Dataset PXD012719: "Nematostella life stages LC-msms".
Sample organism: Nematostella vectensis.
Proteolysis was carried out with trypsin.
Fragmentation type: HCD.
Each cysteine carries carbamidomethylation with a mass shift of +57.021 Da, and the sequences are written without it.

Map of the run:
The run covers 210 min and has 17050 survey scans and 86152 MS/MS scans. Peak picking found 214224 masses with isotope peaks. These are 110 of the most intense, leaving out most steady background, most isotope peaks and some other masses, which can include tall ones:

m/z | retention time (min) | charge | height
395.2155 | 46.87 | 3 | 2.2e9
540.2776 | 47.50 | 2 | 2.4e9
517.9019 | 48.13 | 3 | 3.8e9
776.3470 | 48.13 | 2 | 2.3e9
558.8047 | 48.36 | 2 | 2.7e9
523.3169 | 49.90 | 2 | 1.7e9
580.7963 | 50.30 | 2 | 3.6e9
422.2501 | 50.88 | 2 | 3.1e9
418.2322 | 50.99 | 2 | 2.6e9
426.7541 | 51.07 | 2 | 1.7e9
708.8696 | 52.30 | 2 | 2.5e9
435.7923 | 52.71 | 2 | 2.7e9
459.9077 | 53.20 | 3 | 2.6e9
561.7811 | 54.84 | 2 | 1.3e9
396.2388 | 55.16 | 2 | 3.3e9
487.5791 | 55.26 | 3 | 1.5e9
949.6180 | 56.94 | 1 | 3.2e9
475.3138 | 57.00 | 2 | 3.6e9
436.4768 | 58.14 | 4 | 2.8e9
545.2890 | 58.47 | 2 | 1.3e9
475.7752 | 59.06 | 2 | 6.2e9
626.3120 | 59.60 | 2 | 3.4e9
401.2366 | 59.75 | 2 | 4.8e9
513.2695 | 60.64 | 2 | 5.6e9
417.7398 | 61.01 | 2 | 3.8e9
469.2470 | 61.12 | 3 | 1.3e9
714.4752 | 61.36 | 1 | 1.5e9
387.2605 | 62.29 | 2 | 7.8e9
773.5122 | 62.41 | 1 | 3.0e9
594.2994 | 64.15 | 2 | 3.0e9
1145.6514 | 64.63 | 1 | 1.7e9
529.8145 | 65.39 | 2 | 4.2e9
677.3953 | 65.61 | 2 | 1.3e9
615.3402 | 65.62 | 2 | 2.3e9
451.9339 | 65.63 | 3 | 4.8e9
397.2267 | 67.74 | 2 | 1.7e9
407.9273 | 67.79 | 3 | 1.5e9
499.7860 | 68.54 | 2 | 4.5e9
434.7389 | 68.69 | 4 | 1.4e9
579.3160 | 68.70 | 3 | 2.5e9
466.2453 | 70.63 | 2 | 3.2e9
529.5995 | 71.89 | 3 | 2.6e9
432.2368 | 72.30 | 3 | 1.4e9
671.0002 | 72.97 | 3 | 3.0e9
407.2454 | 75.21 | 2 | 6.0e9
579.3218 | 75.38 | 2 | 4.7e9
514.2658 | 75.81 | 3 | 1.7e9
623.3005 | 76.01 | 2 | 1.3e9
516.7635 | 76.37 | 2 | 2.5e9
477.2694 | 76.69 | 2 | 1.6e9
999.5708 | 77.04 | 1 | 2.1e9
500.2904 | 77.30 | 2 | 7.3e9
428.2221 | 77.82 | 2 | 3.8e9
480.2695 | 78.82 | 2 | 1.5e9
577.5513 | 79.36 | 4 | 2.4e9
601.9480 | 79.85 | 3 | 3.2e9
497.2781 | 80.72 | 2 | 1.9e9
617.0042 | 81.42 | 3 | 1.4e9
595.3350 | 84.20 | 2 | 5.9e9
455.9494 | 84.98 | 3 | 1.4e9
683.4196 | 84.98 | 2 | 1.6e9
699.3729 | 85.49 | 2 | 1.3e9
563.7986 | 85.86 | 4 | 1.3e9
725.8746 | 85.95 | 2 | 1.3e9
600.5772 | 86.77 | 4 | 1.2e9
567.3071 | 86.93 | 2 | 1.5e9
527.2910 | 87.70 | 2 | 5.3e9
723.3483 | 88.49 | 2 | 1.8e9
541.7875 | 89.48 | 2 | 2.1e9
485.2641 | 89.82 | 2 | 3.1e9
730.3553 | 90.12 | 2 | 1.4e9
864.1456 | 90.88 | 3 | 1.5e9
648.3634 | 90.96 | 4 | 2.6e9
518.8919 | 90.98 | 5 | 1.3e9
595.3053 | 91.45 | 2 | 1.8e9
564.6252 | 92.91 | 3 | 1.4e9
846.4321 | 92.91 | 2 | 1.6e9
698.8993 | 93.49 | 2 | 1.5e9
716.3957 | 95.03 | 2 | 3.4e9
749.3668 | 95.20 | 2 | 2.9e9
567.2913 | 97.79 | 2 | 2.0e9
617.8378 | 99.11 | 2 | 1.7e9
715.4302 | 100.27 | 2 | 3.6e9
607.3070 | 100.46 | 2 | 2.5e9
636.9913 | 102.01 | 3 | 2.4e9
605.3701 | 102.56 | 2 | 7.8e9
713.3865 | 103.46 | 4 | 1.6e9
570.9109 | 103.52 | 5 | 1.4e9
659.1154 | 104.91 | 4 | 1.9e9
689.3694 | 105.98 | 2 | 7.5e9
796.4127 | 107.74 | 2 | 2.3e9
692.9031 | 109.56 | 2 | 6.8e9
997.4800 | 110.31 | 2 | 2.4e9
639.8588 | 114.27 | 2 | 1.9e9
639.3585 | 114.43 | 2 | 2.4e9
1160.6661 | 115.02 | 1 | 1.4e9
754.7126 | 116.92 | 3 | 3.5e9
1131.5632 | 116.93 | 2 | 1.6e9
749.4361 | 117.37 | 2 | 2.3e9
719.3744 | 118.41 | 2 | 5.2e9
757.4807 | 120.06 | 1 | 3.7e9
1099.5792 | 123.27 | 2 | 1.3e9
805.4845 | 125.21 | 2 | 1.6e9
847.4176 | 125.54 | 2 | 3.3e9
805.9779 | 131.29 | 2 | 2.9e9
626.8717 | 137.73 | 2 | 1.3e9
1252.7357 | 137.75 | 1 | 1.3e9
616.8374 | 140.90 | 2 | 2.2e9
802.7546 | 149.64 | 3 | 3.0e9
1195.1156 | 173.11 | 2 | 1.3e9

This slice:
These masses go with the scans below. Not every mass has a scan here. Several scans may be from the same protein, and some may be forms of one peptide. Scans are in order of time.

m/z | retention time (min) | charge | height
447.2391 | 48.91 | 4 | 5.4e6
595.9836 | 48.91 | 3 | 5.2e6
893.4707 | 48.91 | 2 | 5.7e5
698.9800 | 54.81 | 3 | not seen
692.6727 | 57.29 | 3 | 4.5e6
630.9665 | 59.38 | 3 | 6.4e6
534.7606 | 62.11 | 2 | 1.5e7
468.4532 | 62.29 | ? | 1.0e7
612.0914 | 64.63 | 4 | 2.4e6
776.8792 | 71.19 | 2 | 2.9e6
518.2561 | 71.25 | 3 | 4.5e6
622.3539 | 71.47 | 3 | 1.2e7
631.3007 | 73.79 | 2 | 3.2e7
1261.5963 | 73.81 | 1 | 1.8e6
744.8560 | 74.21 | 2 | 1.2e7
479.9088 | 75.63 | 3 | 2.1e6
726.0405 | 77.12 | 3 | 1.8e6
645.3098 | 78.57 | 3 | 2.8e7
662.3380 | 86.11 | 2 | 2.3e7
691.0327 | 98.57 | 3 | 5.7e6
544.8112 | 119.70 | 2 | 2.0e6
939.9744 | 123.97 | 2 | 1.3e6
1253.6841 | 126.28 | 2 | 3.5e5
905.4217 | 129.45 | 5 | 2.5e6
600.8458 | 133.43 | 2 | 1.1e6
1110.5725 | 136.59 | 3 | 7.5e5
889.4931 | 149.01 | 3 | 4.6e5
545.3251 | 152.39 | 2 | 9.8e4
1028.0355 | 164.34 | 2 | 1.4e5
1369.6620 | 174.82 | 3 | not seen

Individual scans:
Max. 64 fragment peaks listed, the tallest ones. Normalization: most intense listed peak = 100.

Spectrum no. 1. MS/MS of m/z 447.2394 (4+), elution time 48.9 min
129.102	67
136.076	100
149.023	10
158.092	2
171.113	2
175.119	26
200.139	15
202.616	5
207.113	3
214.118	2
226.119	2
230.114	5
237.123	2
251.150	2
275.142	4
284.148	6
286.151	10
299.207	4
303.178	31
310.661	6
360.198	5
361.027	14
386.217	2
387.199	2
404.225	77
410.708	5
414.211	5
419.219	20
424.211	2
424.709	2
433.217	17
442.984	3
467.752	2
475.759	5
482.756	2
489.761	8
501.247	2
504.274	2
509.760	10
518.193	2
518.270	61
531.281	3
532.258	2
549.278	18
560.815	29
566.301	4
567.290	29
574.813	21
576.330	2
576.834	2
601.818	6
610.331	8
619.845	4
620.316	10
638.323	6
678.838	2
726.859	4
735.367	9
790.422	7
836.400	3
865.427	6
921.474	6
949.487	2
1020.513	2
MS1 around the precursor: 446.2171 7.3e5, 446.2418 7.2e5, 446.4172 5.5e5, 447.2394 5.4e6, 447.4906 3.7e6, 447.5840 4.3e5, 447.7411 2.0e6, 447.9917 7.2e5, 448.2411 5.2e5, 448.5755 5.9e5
Peptide candidates:
1) AKVNNNSHLGLAYTQR (99%)
Protein: Voltage-dependent anion-selective channel protein 2 (NEMVEDRAFT_v1g194326, A7SWS9)
Labelled peaks: 136.076 -> imm. Y | 158.092 -> y1-NH3 | 171.113 -> LG internal | 175.119 -> y1 | 200.139 -> b2 | 202.616 -> y3 2+ | 214.118 -> VN internal | 230.114 -> TQ internal | 251.150 -> HL internal | 275.142 -> y4-H2O 2+ | 284.148 -> y4 2+ | 286.151 -> y2-NH3 | 299.207 -> b3 | 303.178 -> y2 | 310.661 -> y5-H2O 2+ | 386.217 -> y3-H2O | 387.199 -> y3-NH3 | 404.225 -> y3 | 424.211 -> b8-H2O 2+ | 424.709 -> b8-NH3 2+ | 433.217 -> b8 2+ | 442.984 -> p-NH3 4+ | 489.761 -> b9 2+ | 509.760 -> b10-NH3 2+ | 518.270 -> b10 2+ | 549.278 -> y4-H2O | 566.301 -> b11-NH3 2+ | 567.290 -> y4 | 574.813 -> b11 2+ | 601.818 -> b12-NH3 2+ | 610.331 -> b12 2+ | 620.316 -> y5-H2O | 638.323 -> y5 | 678.838 -> y12-NH3 2+ | 735.367 -> y13-H2O 2+ | 790.422 -> y7-H2O | 865.427 -> b8

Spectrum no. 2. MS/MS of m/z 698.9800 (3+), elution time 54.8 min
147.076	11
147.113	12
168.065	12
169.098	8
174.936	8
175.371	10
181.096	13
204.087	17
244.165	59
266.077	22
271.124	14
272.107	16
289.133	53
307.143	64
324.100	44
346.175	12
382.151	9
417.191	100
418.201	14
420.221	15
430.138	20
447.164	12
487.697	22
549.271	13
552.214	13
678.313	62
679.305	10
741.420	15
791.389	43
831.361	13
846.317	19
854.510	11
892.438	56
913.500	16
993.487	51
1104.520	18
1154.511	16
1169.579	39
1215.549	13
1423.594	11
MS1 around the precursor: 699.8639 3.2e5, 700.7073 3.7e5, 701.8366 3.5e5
Peptide candidates:
1) CKQPGCDQQTTIEELCK (99%)
Protein: DNA polymerase (NEMVEDRAFT_v1g168297, A7SAB6)
Labelled peaks: 147.113 -> y1 | 271.124 -> b2-H2O | 272.107 -> b2-NH3 | 289.133 -> b2 | 307.143 -> y2 | 417.191 -> b3 | 420.221 -> y3 | 430.138 -> PGCD internal | 487.697 -> b8 2+ | 549.271 -> y4 | 678.313 -> y5 | 791.389 -> y6 | 831.361 -> y14-NH3 2+ | 846.317 -> b7 | 892.438 -> y7 | 993.487 -> y8 | 1104.520 -> y9-NH3

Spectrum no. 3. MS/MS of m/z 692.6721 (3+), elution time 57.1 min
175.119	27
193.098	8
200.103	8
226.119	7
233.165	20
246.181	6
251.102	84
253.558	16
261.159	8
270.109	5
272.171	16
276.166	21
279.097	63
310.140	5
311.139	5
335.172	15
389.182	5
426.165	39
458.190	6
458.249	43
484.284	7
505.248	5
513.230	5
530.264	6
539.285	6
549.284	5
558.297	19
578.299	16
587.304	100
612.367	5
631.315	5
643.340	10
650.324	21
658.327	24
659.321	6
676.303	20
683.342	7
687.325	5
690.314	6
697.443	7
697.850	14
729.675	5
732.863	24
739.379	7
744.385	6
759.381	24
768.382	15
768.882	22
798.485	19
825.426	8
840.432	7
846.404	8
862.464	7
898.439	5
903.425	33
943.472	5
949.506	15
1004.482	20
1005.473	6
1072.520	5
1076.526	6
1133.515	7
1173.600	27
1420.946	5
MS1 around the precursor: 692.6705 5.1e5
Peptide candidates:
1) KEASNLTAQETGSTAEPWR (99%)
Protein: F-actin-capping protein subunit alpha (NEMVEDRAFT_v1g242138, A7S181)
Labelled peaks: 175.119 -> y1 | 458.249 -> y3 | 513.230 -> b5-NH3 | 530.264 -> b5 | 587.304 -> y4 | 643.340 -> b6 | 658.327 -> y5 | 659.321 -> b13 2+ | 744.385 -> b7 | 759.381 -> y6 | 846.404 -> y7 | 903.425 -> y8 | 943.472 -> b9 | 1004.482 -> y9 | 1072.520 -> b10 | 1133.515 -> y10

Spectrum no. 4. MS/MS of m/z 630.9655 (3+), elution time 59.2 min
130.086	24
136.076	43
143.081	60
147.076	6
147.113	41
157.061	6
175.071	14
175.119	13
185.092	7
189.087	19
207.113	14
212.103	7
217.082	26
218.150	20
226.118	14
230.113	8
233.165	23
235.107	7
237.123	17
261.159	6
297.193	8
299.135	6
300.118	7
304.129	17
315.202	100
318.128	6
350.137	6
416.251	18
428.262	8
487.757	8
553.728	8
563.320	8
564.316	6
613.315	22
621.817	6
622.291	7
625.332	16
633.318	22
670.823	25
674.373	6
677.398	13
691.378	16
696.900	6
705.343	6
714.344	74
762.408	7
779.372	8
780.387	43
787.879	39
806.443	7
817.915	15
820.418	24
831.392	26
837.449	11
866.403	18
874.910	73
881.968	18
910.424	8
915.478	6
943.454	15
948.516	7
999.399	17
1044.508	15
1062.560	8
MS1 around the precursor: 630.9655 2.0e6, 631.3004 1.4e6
Peptide candidates:
1) AASSFSDYNKEQFTPAK (99%)
Protein: F-actin-capping protein subunit alpha (NEMVEDRAFT_v1g242138, A7S181)
Labelled peaks: 130.086 -> y1-NH3 | 136.076 -> imm. Y | 143.081 -> b2 | 147.076 -> SS-CO internal | 147.113 -> y1 | 157.061 -> SS-H2O internal | 175.071 -> SS internal | 207.113 -> SF-CO internal | 212.103 -> b3-H2O | 218.150 -> y2 | 230.113 -> b3 | 235.107 -> SF internal | 297.193 -> y3-H2O | 299.135 -> b4-H2O | 315.202 -> y3 | 350.137 -> FSD internal | 416.251 -> y4 | 563.320 -> y5 | 613.315 -> y10 2+ | 670.823 -> y11 2+ | 691.378 -> y6 | 705.343 -> y12-H2O 2+ | 714.344 -> y12 2+ | 779.372 -> y13-NH3 2+ | 787.879 -> y13 2+ | 820.418 -> y7 | 831.392 -> y14 2+ | 866.403 -> y15-NH3 2+ | 874.910 -> y15 2+ | 910.424 -> y16 2+ | 948.516 -> y8 | 1062.560 -> y9

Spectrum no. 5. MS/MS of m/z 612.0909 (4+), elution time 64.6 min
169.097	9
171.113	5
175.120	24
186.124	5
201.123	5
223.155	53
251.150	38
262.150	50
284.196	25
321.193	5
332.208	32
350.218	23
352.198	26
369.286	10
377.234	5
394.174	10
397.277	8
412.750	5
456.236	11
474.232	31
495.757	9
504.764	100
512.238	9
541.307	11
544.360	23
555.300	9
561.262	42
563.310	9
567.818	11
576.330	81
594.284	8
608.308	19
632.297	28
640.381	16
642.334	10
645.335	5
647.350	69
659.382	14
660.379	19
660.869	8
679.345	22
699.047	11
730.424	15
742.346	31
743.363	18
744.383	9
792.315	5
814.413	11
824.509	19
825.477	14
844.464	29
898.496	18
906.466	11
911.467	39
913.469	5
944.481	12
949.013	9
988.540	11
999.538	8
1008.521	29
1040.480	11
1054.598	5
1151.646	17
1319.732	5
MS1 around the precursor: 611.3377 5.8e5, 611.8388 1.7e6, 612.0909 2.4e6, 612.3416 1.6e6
Peptide candidates:
1) HIVPTTPIEHPAPPLNADLQKR selected as M+1 (99%)
Protein: Protein transport protein SEC24 (NEMVEDRAFT_v1g142809, A7T276)
Labelled peaks: 169.097 -> PA internal | 175.120 -> y1 | 223.155 -> a2 | 251.150 -> b2 | 321.193 -> y5-H2O 2+ | 332.208 -> b3-H2O | 350.218 -> b3 | 352.198 -> y9 3+ | 544.360 -> y4 | 563.310 -> b10 2+ | 567.818 -> y10-NH3 2+ | 576.330 -> y10 2+ | 645.335 -> PIEHPA internal | 647.350 -> b12 2+ | 659.382 -> y5 | 660.379 -> y12 2+ | 699.047 -> y19 3+ | 730.424 -> y6 | 844.464 -> y7 | 898.496 -> y16 2+ | 949.013 -> y17 2+ | 988.540 -> b9 | 999.538 -> y18 2+ | 1054.598 -> y9 | 1151.646 -> y10 | 1319.732 -> y12

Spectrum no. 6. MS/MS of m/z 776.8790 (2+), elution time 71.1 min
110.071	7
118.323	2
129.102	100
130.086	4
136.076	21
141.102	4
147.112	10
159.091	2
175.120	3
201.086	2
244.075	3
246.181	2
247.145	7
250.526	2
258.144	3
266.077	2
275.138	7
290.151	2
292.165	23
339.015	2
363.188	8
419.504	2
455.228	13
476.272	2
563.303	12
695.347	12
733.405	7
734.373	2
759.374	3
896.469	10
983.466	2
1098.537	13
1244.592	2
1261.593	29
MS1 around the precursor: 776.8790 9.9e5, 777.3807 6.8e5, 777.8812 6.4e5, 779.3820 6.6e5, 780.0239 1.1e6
Peptide candidates:
1) YKYSDYGISLSEK (99%)
Protein: Voltage-dependent anion-selective channel protein 2 (NEMVEDRAFT_v1g194326, A7SWS9)
Labelled peaks: 129.102 -> y1-H2O | 130.086 -> y1-NH3 | 136.076 -> imm. Y | 147.112 -> y1 | 258.144 -> y2-H2O | 275.138 -> b2-NH3 | 292.165 -> b2 | 363.188 -> y3 | 455.228 -> b3 | 476.272 -> y4 | 563.303 -> y5 | 695.347 -> y12 2+ | 733.405 -> y7 | 896.469 -> y8 | 1098.537 -> y10 | 1261.593 -> y11

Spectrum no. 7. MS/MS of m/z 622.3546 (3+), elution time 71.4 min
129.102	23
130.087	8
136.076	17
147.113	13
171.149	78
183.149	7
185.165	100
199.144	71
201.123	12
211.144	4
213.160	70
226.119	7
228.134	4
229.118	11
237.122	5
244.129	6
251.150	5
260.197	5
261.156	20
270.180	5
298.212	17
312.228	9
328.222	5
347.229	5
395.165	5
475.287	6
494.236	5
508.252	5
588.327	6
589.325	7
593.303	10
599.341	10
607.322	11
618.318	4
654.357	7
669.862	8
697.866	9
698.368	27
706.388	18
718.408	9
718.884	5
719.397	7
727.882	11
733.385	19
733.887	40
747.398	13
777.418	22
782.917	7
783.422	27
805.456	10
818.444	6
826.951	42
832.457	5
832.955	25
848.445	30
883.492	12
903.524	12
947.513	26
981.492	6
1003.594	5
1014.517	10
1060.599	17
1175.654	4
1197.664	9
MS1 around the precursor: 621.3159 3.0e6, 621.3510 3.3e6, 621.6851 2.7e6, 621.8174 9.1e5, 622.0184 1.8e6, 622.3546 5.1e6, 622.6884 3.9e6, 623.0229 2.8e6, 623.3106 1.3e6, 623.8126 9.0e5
Peptide candidates:
1) VLVVEQHLVTGTNTLNK (75%)
2) something else (25%)
Labelled peaks: 129.102 -> y1-H2O | 130.087 -> y1-NH3 | 147.113 -> y1 | 171.149 -> VV-CO internal | 185.165 -> a2 | 199.144 -> VV internal | 201.123 -> VT internal | 213.160 -> b2 | 228.134 -> LN internal | 229.118 -> VE internal | 244.129 -> y2-NH3 | 251.150 -> HL internal | 261.156 -> y2 | 312.228 -> b3 | 395.165 -> EQH internal | 475.287 -> y4 | 494.236 -> VEQH internal | 508.252 -> EQHL internal | 589.325 -> y5 | 654.357 -> y12-H2O 2+ | 718.884 -> y13-H2O 2+ | 727.882 -> y13 2+ | 747.398 -> y7 | 777.418 -> y14 2+ | 805.456 -> b7 | 818.444 -> y15-NH3 2+ | 826.951 -> y15 2+ | 848.445 -> y8 | 883.492 -> y16 2+ | 947.513 -> y9 | 1060.599 -> y10 | 1197.664 -> y11

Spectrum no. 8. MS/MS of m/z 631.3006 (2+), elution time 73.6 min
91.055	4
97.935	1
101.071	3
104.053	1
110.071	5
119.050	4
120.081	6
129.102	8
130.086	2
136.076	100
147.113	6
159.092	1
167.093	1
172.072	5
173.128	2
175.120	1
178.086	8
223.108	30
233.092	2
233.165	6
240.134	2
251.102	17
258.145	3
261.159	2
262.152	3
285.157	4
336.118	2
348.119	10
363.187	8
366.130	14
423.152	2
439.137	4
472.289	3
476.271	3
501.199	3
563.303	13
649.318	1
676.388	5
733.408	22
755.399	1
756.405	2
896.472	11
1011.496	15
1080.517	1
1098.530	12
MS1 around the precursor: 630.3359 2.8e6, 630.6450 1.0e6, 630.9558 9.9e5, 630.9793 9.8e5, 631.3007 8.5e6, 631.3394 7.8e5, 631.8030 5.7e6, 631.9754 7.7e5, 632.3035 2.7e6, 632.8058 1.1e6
Compared with scan 6, the neutral mass is about 291.16 Da lighter. Shared peaks include that scan's y1, y3, y4, y5, y7, y8 and y10.
Peptide candidates:
1) YSDYGISLSEK (99%)
Protein: Voltage-dependent anion-selective channel protein 2 (NEMVEDRAFT_v1g194326, A7SWS9)
Labelled peaks: 129.102 -> y1-H2O | 130.086 -> y1-NH3 | 136.076 -> imm. Y | 147.113 -> y1 | 223.108 -> a2 | 233.092 -> b2-H2O | 251.102 -> b2 | 258.145 -> y2-H2O | 336.118 -> DYG internal | 348.119 -> b3-H2O | 363.187 -> y3 | 366.130 -> b3 | 423.152 -> SDYG internal | 476.271 -> y4 | 563.303 -> y5 | 676.388 -> y6 | 733.408 -> y7 | 896.472 -> y8 | 1011.496 -> y9 | 1080.517 -> y10-H2O | 1098.530 -> y10

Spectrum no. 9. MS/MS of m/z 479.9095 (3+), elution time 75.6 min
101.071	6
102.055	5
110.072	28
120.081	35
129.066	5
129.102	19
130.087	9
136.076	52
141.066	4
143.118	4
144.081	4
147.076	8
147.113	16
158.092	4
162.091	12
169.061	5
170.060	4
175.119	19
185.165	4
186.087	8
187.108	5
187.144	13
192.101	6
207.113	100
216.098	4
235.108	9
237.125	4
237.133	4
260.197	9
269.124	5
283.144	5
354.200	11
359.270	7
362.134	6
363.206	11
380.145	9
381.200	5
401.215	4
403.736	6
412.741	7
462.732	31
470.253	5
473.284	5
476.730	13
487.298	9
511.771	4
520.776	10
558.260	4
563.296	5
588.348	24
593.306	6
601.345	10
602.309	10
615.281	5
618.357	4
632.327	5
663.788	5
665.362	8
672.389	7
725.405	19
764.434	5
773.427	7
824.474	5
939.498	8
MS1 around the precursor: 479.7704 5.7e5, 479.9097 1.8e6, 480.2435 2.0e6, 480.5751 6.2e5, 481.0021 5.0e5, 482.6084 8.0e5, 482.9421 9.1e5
Peptide candidates:
1) SFYTDVHTALQR (99%)
Protein: DNA polymerase (NEMVEDRAFT_v1g168297, A7SAB6)
Labelled peaks: 101.071 -> imm. Q | 110.072 -> imm. H | 120.081 -> imm. F | 136.076 -> imm. Y | 158.092 -> y1-NH3 | 175.119 -> y1 | 207.113 -> a2 | 235.108 -> b2 | 237.133 -> VH internal | 354.200 -> y6-H2O 2+ | 362.134 -> YTD-H2O internal | 363.206 -> y6 2+ | 380.145 -> YTD internal | 403.736 -> y7-H2O 2+ | 412.741 -> y7 2+ | 470.253 -> y8 2+ | 487.298 -> y4 | 511.771 -> y9-H2O 2+ | 520.776 -> y9 2+ | 588.348 -> y5 | 593.306 -> y10-H2O 2+ | 602.309 -> y10 2+ | 725.405 -> y6 | 824.474 -> y7 | 939.498 -> y8

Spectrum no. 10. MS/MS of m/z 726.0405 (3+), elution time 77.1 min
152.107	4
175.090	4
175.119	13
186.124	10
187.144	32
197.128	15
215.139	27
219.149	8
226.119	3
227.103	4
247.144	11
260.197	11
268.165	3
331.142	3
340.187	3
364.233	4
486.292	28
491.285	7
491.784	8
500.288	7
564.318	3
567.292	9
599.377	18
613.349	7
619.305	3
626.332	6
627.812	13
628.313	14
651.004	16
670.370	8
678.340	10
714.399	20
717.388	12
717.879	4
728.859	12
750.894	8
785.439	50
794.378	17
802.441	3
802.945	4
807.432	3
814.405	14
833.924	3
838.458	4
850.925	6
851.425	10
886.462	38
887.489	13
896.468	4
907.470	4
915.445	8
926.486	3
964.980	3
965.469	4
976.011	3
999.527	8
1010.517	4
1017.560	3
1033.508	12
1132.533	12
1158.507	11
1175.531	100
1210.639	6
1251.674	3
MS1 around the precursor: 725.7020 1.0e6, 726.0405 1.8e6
Peptide candidates:
1) VFVELMTTPPAGSSESRNPR selected as M+1 (90%)
Protein: RRM domain-containing protein (NEMVEDRAFT_v1g245351, A7SHQ6)
Labelled peaks: 175.119 -> y1 | 219.149 -> a2 | 247.144 -> b2 | 619.305 -> y12-NH3 2+ | 627.812 -> y12 2+ | 628.313 -> y12 2+ M+1 | 678.340 -> y13 2+ | 728.859 -> y14 2+ | 794.378 -> y15 2+ | 850.925 -> y16 2+ | 851.425 -> y16 2+ M+1 | 915.445 -> y17 2+ | 964.980 -> y18 2+

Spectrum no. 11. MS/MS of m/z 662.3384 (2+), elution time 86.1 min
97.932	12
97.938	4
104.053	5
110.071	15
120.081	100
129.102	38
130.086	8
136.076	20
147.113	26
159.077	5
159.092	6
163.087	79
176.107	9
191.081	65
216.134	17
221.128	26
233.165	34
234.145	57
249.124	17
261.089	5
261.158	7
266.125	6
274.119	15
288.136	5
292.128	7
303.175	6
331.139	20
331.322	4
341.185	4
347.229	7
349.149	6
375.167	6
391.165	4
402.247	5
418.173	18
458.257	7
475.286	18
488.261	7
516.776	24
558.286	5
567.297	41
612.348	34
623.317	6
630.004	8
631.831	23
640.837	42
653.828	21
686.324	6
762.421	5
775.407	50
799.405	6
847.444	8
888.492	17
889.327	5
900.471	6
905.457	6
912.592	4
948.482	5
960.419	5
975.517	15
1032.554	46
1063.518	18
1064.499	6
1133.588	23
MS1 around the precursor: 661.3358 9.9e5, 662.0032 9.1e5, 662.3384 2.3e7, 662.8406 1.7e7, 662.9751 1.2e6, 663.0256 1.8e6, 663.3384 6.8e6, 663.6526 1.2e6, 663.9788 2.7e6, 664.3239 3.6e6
Peptide candidates:
1) [Carbamyl]-FTGSIYHQISK (85%)
2) something else (15%)
Protein: Voltage-dependent anion-selective channel protein 2 (NEMVEDRAFT_v1g194326, A7SWS9)
Labelled peaks: 110.071 -> imm. H | 120.081 -> imm. F | 129.102 -> y1-H2O | 130.086 -> y1-NH3 | 136.076 -> imm. Y | 147.113 -> y1 | 159.077 -> TG internal | 163.087 -> a1 | 191.081 -> b1 | 216.134 -> y2-H2O | 234.145 -> y2 | 266.125 -> HQ internal | 274.119 -> b2-H2O | 292.128 -> b2 | 331.139 -> b3-H2O | 347.229 -> y3 | 349.149 -> b3 | 418.173 -> b4-H2O | 458.257 -> y4-NH3 | 475.286 -> y4 | 488.261 -> y8 2+ | 516.776 -> y9 2+ | 558.286 -> y10-H2O 2+ | 567.297 -> y10 2+ | 612.348 -> y5 | 653.828 -> p-NH3 2+ | 775.407 -> y6 | 888.492 -> y7 | 960.419 -> b8-NH3 | 975.517 -> y8 | 1032.554 -> y9 | 1133.588 -> y10

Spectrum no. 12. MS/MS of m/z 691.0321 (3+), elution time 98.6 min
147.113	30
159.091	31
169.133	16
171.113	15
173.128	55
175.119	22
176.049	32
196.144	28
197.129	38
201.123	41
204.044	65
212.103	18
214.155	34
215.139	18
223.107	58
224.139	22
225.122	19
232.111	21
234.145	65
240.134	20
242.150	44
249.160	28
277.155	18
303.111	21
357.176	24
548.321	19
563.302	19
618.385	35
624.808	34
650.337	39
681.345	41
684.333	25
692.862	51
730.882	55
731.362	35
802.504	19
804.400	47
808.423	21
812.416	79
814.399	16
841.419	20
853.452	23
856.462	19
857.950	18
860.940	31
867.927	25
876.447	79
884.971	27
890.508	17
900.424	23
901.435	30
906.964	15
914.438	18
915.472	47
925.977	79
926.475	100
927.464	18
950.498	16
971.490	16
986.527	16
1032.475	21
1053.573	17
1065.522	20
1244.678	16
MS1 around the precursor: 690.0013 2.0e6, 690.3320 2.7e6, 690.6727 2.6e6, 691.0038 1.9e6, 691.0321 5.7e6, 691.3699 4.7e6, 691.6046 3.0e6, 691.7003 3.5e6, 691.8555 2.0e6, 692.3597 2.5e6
Peptide candidates:
1) LQDVYAHADQQAIASLLSK (90%)
Protein: Protein transport protein SEC24 (NEMVEDRAFT_v1g142809, A7T276)
Labelled peaks: 147.113 -> y1 | 214.155 -> a2 | 224.139 -> b2-H2O | 225.122 -> b2-NH3 | 234.145 -> y2 | 242.150 -> b2 | 357.176 -> b3 | 618.385 -> y6 | 802.504 -> y8 | 808.423 -> y15 2+ | 857.950 -> y16 2+ | 906.964 -> y17-NH3 2+ | 915.472 -> y17 2+ | 1244.678 -> y12

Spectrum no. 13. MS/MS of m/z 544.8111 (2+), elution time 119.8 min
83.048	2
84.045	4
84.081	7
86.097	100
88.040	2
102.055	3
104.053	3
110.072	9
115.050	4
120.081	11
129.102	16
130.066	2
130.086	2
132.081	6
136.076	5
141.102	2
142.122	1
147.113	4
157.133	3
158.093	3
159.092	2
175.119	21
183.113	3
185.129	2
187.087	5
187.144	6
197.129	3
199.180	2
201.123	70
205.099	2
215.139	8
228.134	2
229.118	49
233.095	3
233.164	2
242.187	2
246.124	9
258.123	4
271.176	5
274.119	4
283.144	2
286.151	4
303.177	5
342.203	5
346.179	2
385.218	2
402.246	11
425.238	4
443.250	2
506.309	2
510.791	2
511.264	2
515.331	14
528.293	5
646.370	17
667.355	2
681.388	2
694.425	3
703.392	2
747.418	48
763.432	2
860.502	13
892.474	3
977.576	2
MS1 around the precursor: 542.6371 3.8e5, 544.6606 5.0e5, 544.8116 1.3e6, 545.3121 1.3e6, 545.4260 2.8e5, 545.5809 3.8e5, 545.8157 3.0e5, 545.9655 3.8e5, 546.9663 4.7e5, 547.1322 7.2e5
Peptide candidates:
1) DLITMLVQR (99%)
Protein: DNA topoisomerase (ATP-hydrolyzing) (NEMVEDRAFT_v1g94148, A7RUU3)
Labelled peaks: 84.045 -> imm. Q-NH3 | 86.097 -> imm. L/I | 88.040 -> a1 | 104.053 -> imm. M | 158.093 -> y1-NH3 | 175.119 -> y1 | 187.144 -> IT-CO internal | 197.129 -> IT-H2O internal | 201.123 -> a2 | 205.099 -> TM-CO internal | 215.139 -> IT internal | 228.134 -> VQ internal | 229.118 -> b2 | 233.095 -> TM internal | 286.151 -> y2-NH3 | 303.177 -> y2 | 342.203 -> b3 | 346.179 -> ITM internal | 385.218 -> y3-NH3 | 402.246 -> y3 | 425.238 -> b4-H2O | 443.250 -> b4 | 515.331 -> y4 | 646.370 -> y5 | 747.418 -> y6 | 860.502 -> y7

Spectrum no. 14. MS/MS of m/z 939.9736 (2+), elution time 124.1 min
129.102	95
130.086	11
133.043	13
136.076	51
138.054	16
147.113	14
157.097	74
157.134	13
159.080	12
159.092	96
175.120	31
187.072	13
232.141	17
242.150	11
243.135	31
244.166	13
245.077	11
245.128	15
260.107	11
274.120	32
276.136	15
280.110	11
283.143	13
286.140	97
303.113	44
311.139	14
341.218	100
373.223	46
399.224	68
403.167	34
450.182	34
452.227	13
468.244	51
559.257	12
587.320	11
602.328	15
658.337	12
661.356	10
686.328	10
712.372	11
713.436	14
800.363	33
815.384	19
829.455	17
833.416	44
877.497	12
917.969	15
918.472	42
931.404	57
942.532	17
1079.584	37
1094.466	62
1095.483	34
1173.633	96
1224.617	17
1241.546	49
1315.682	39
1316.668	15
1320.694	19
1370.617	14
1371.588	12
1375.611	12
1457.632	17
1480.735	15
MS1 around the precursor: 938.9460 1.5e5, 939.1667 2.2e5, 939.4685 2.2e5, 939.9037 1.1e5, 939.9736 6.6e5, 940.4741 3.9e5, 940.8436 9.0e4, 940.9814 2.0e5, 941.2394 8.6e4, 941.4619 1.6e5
Peptide candidates:
1) [Carbamyl]-IEICFPAEYPFKPPK (85%)
2) something else (15%)
Protein: E2 ubiquitin-conjugating enzyme (NEMVEDRAFT_v1g235862, A7SRR4)
Labelled peaks: 129.102 -> a1 | 130.086 -> y1-NH3 | 133.043 -> imm. C(cam) | 136.076 -> imm. Y | 147.113 -> y1 | 157.097 -> b1 | 244.166 -> y2 | 286.140 -> b2 | 341.218 -> y3 | 373.223 -> PFK internal | 399.224 -> b3 | 403.167 -> EIC internal | 559.257 -> b4 | 587.320 -> y10 2+ | 713.436 -> y6 | 1173.633 -> y10 | 1320.694 -> y11 | 1480.735 -> y12

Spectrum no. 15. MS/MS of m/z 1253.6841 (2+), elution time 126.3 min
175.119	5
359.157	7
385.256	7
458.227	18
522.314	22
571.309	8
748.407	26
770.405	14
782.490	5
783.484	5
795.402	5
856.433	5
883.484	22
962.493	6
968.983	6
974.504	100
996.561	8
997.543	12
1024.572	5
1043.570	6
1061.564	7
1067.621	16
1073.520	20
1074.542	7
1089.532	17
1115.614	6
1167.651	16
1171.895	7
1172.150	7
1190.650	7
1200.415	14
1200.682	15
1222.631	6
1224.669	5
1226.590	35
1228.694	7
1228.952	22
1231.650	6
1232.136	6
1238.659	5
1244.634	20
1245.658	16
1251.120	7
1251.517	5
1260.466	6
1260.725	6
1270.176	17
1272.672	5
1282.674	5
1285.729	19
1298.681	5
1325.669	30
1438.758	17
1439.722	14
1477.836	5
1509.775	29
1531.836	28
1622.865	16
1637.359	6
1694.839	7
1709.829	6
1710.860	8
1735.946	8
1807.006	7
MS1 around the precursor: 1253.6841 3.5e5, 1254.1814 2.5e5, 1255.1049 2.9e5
Peptide candidates:
1) TEQVIQALLALVHDPEPEHPLR selected as M+1 (99%)
Protein: E2 ubiquitin-conjugating enzyme (NEMVEDRAFT_v1g235862, A7SRR4)
Labelled peaks: 175.119 -> y1 | 359.157 -> b3 | 385.256 -> y3 | 458.227 -> b4 | 522.314 -> y4 | 571.309 -> b5 | 748.407 -> y6 | 770.405 -> b7 | 883.484 -> b8 | 974.504 -> y8 | 996.561 -> b9 | 1024.572 -> y18 2+ | 1067.621 -> b10 | 1089.532 -> y9 | 1226.590 -> y10 | 1325.669 -> y11 | 1438.758 -> y12 | 1509.775 -> y13 | 1531.836 -> b14 | 1622.865 -> y14 | 1735.946 -> y15 | 1807.006 -> y16

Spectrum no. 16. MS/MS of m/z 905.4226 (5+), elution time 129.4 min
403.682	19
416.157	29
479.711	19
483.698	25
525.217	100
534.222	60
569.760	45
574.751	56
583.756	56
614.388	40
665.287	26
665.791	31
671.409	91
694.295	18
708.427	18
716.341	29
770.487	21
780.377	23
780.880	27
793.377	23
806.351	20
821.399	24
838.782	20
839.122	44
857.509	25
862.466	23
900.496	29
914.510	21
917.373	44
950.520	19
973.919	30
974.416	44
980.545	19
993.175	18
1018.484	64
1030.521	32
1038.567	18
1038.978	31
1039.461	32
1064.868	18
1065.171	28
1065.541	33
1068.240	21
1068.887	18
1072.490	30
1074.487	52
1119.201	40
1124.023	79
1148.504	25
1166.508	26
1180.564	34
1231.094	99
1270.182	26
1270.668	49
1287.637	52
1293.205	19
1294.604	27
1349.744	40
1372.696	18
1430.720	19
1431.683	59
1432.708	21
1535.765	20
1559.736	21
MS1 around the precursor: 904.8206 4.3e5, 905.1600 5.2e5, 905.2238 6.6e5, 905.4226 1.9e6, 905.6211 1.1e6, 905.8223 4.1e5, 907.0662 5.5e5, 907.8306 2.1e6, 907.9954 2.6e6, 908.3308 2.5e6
Peptide candidates:
1) DHYPHGVCTVYGSSTDGLITIVACLEDHKFEPQNFWNGR selected as M+3 (90%)
Protein: F-actin-capping protein subunit alpha (NEMVEDRAFT_v1g242138, A7S181)
Labelled peaks: 403.682 -> b7 2+ | 416.157 -> b3 | 483.698 -> b8 2+ | 525.217 -> b9-H2O 2+ | 534.222 -> b9 2+ | 574.751 -> b10-H2O 2+ | 583.756 -> b10 2+ | 665.287 -> b11 2+ | 665.791 -> b11 2+ M+1 | 780.377 -> y12 2+ | 780.880 -> y12 2+ M+1 | 793.377 -> y6 | 806.351 -> b7 | 917.373 -> b17 2+ | 973.919 -> b18 2+ | 974.416 -> b18 2+ M+1 | 1018.484 -> y8 | 1038.978 -> y16 2+ | 1074.487 -> y17 2+ | 1124.023 -> y18 2+ | 1148.504 -> b10-H2O | 1166.508 -> b10 | 1180.564 -> y19 2+ | 1231.094 -> y20 2+ | 1287.637 -> y21 2+ | 1294.604 -> y10 | 1372.696 -> y23 2+ | 1559.736 -> y12

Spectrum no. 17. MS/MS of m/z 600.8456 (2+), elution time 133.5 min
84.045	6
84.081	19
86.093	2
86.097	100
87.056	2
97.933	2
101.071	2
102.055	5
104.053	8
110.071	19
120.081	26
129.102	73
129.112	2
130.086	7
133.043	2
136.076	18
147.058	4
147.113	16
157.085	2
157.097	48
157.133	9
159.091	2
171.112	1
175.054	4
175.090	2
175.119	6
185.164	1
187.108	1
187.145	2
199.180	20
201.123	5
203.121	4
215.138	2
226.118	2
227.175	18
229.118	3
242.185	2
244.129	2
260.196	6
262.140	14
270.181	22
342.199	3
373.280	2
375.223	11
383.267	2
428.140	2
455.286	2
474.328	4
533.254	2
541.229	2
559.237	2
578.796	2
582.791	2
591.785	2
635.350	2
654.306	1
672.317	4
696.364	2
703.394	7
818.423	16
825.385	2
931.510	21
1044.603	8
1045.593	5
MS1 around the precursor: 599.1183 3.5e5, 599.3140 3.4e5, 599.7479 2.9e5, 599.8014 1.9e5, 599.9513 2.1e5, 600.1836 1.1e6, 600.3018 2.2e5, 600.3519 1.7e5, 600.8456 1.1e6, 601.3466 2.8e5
Peptide candidates:
1) [Carbamyl]-ILLDNDTLLK (90%)
Protein: F-actin-capping protein subunit alpha (NEMVEDRAFT_v1g242138, A7S181)
Labelled peaks: 84.081 -> imm. K-NH3 | 86.097 -> imm. L/I | 87.056 -> imm. N | 129.102 -> a1 | 130.086 -> y1-NH3 | 147.113 -> y1 | 157.097 -> b1 | 187.145 -> TL-CO internal | 199.180 -> LL-CO internal | 201.123 -> LD-CO internal | 215.138 -> TL internal | 227.175 -> LL internal | 229.118 -> LD internal | 242.185 -> a2 | 260.196 -> y2 | 270.181 -> b2 | 342.199 -> LLD internal | 373.280 -> y3 | 383.267 -> b3 | 474.328 -> y4 | 703.394 -> y6 | 818.423 -> y7 | 931.510 -> y8

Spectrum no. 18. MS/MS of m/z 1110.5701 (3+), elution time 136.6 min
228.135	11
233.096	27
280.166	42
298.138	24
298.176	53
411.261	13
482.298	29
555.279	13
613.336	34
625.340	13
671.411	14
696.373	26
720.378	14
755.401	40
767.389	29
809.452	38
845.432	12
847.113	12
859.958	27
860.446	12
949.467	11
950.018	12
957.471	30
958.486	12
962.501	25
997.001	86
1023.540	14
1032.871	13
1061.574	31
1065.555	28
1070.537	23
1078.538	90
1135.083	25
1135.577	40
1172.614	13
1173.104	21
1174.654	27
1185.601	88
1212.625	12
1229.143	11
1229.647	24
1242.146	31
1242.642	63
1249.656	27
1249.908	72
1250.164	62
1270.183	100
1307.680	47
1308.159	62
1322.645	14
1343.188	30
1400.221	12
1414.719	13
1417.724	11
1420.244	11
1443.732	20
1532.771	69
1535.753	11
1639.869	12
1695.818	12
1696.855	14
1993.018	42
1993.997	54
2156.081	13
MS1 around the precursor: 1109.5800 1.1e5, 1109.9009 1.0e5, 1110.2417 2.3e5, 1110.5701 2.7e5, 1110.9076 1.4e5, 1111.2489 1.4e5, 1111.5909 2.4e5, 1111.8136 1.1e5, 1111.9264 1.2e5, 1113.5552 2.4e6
Peptide candidates:
1) TMPLSLAMLTIYPSLYPLHDISDEGALHTK selected as M+2 (99%)
Protein: Protein transport protein SEC24 (NEMVEDRAFT_v1g142809, A7T276)
Labelled peaks: 233.096 -> b2 | 280.166 -> PLS-H2O internal | 298.176 -> PLS internal | 411.261 -> PLSL internal | 482.298 -> PLSLA internal | 613.336 -> PLSLAM internal | 625.340 -> b6-H2O | 696.373 -> b7-H2O | 755.401 -> y7 | 845.432 -> b8 | 957.471 -> y9 | 997.001 -> y18 2+ | 1070.537 -> y10 | 1078.538 -> y19 2+ | 1135.083 -> y20 2+ | 1135.577 -> y20 2+ M+1 | 1185.601 -> y21 2+ | 1229.647 -> b22 2+ | 1242.146 -> y22 2+ | 1242.642 -> y22 2+ M+1 | 1307.680 -> y23 2+ | 1322.645 -> y12 | 1343.188 -> y24 2+ | 1417.724 -> y13-H2O | 1532.771 -> y14 | 1695.818 -> y15 | 1993.018 -> y18 | 2156.081 -> y19

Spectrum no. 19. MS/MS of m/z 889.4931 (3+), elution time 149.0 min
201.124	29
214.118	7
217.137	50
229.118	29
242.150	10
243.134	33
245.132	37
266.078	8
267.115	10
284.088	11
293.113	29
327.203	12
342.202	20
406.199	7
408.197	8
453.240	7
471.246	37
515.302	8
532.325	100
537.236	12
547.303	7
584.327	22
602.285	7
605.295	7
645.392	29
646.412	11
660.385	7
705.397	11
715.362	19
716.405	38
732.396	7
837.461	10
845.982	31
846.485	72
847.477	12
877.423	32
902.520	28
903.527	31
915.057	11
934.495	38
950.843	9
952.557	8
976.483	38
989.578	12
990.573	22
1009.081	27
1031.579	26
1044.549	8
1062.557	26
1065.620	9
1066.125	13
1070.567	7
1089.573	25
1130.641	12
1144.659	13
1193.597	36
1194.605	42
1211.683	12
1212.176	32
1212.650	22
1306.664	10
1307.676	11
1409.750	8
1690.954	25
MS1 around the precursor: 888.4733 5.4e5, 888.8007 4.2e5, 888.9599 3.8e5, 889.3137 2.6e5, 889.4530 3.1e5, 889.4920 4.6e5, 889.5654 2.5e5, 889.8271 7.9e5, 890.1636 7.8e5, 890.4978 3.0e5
Peptide candidates:
1) IMYELNVLPLAHQITTIAGNVLSR (90%)
Protein: DNA polymerase (NEMVEDRAFT_v1g168297, A7SAB6)
Labelled peaks: 217.137 -> a2 | 242.150 -> IAG internal | 245.132 -> b2 | 327.203 -> LNV internal | 406.199 -> YEL internal | 408.197 -> b3 | 537.236 -> b4 | 660.385 -> PLAHQI internal | 705.397 -> y13 2+ | 716.405 -> y7 | 732.396 -> y14-NH3 2+ | 837.461 -> y16-NH3 2+ | 845.982 -> y16 2+ | 902.520 -> y17 2+ | 1009.081 -> y19 2+ | 1031.579 -> y10 | 1065.620 -> y20 2+ | 1066.125 -> y20 2+ M+1 | 1144.659 -> y11 | 1211.683 -> y22 2+ | 1212.176 -> y22 2+ M+1 | 1690.954 -> y16

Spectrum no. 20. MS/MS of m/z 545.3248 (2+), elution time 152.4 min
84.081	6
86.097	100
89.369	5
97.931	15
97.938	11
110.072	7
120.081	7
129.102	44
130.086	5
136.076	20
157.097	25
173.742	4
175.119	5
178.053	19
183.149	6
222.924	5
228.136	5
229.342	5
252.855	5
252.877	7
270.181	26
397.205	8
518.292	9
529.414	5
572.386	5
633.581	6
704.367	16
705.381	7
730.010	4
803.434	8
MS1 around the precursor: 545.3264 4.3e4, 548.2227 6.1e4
Peptide candidates: no peptide assigned

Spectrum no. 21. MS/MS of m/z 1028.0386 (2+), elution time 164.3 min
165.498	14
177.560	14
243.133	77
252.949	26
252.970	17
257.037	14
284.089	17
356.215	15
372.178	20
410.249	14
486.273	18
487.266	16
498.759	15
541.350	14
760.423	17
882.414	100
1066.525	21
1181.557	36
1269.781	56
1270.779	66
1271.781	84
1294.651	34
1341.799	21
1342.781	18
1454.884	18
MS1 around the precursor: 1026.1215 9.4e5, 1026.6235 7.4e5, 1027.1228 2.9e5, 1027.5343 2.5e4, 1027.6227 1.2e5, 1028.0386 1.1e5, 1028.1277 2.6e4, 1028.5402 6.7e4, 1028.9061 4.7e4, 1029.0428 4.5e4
Peptide candidates:
1) ELIYQLLDALPTMFSGSR selected as M+1 (90%)
Protein: Protein transport protein SEC24 (NEMVEDRAFT_v1g142809, A7T276)
Labelled peaks: 243.133 -> b2 | 356.215 -> b3 | 760.423 -> b6 | 882.414 -> y8 | 1066.525 -> y10 | 1181.557 -> y11 | 1294.651 -> y12

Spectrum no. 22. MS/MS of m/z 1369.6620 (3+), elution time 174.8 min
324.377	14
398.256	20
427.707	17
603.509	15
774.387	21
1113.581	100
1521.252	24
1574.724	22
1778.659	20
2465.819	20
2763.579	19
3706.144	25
Peptide candidates:
1) DTPEEIIQQLFNVANYNNIAENMGCLPELDNPLSTK selected as M+2 (50%)
2) something else (50%)
Protein: Protein transport protein SEC24 (NEMVEDRAFT_v1g142809, A7T276), if the peptide is right
Labelled peaks: 774.387 -> y7 | 1113.581 -> y10 | 1574.724 -> y14

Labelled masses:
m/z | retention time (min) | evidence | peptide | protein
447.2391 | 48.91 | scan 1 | AKVNNNSHLGLAYTQR | Voltage-dependent anion-selective channel protein 2 (A7SWS9)
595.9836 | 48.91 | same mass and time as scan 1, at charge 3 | AKVNNNSHLGLAYTQR | Voltage-dependent anion-selective channel protein 2 (A7SWS9)
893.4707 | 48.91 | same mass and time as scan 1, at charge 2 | AKVNNNSHLGLAYTQR | Voltage-dependent anion-selective channel protein 2 (A7SWS9)
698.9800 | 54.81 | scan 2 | CKQPGCDQQTTIEELCK | DNA polymerase (A7SAB6)
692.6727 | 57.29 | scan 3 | KEASNLTAQETGSTAEPWR | F-actin-capping protein subunit alpha (A7S181)
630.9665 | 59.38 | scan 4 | AASSFSDYNKEQFTPAK | F-actin-capping protein subunit alpha (A7S181)
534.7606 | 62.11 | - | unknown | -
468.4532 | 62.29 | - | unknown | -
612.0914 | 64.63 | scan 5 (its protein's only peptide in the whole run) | HIVPTTPIEHPAPPLNADLQKR selected as M+1 | Protein transport protein SEC24 (A7T276) (rests on one peptide)
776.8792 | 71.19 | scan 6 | YKYSDYGISLSEK | Voltage-dependent anion-selective channel protein 2 (A7SWS9)
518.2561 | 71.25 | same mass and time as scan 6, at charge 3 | YKYSDYGISLSEK | Voltage-dependent anion-selective channel protein 2 (A7SWS9)
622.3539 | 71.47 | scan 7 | VLVVEQHLVTGTNTLNK (uncertain) | -
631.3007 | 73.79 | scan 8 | YSDYGISLSEK | Voltage-dependent anion-selective channel protein 2 (A7SWS9)
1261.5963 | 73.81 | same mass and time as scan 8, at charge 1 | YSDYGISLSEK | Voltage-dependent anion-selective channel protein 2 (A7SWS9)
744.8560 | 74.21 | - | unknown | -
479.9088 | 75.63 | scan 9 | SFYTDVHTALQR | DNA polymerase (A7SAB6)
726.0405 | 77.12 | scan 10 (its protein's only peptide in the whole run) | VFVELMTTPPAGSSESRNPR selected as M+1 | RRM domain-containing protein (A7SHQ6) (rests on one peptide)
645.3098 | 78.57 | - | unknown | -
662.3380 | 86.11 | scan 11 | [Carbamyl]-FTGSIYHQISK | Voltage-dependent anion-selective channel protein 2 (A7SWS9)
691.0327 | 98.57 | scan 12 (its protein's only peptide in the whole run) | LQDVYAHADQQAIASLLSK | Protein transport protein SEC24 (A7T276) (rests on one peptide)
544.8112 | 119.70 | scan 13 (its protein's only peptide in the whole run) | DLITMLVQR | DNA topoisomerase (ATP-hydrolyzing) (A7RUU3) (rests on one peptide)
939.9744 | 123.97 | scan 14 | [Carbamyl]-IEICFPAEYPFKPPK | E2 ubiquitin-conjugating enzyme (A7SRR4)
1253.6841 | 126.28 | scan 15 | TEQVIQALLALVHDPEPEHPLR selected as M+1 | E2 ubiquitin-conjugating enzyme (A7SRR4)
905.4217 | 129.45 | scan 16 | DHYPHGVCTVYGSSTDGLITIVACLEDHKFEPQNFWNGR selected as M+3 | F-actin-capping protein subunit alpha (A7S181)
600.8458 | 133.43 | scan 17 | [Carbamyl]-ILLDNDTLLK | F-actin-capping protein subunit alpha (A7S181)
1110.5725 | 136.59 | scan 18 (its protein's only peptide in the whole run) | TMPLSLAMLTIYPSLYPLHDISDEGALHTK selected as M+2 | Protein transport protein SEC24 (A7T276) (rests on one peptide)
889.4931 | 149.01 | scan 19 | IMYELNVLPLAHQITTIAGNVLSR | DNA polymerase (A7SAB6)
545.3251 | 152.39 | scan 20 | unknown | -
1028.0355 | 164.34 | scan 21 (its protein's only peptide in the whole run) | ELIYQLLDALPTMFSGSR selected as M+1 | Protein transport protein SEC24 (A7T276) (rests on one peptide)
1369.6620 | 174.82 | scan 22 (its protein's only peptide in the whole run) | DTPEEIIQQLFNVANYNNIAENMGCLPELDNPLSTK selected as M+2 (only a guess) | Protein transport protein SEC24 (A7T276), if the peptide is right (rests on one peptide)

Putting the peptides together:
- Scans 1, 6, 8 and 11: 4 peptides of Voltage-dependent anion-selective channel protein 2 (NEMVEDRAFT_v1g194326, A7SWS9). These scans cover residues 63-75, 191-201 and 236-251 of its 284 residues.
- Scans 2, 9 and 19: 3 peptides of DNA polymerase (NEMVEDRAFT_v1g168297, A7SAB6). These scans cover residues 551-574, 1065-1081 and 1210-1221 of its 1242 residues.
- Scans 3, 4, 16 and 17: 4 peptides of F-actin-capping protein subunit alpha (NEMVEDRAFT_v1g242138, A7S181). These scans cover residues 38-47, 50-66, 102-120 and 133-171 of its 287 residues.
- Scans 5, 12, 18 and 21: 4 peptides of Protein transport protein SEC24 (NEMVEDRAFT_v1g142809, A7T276). These scans cover residues 14-35, 249-266, 488-506 and 590-619 of its 714 residues. Scan 22 may belong here too.
- Scans 14 and 15: 2 peptides of E2 ubiquitin-conjugating enzyme (NEMVEDRAFT_v1g235862, A7SRR4). These scans cover residues 53-67 and 101-122 of its 154 residues.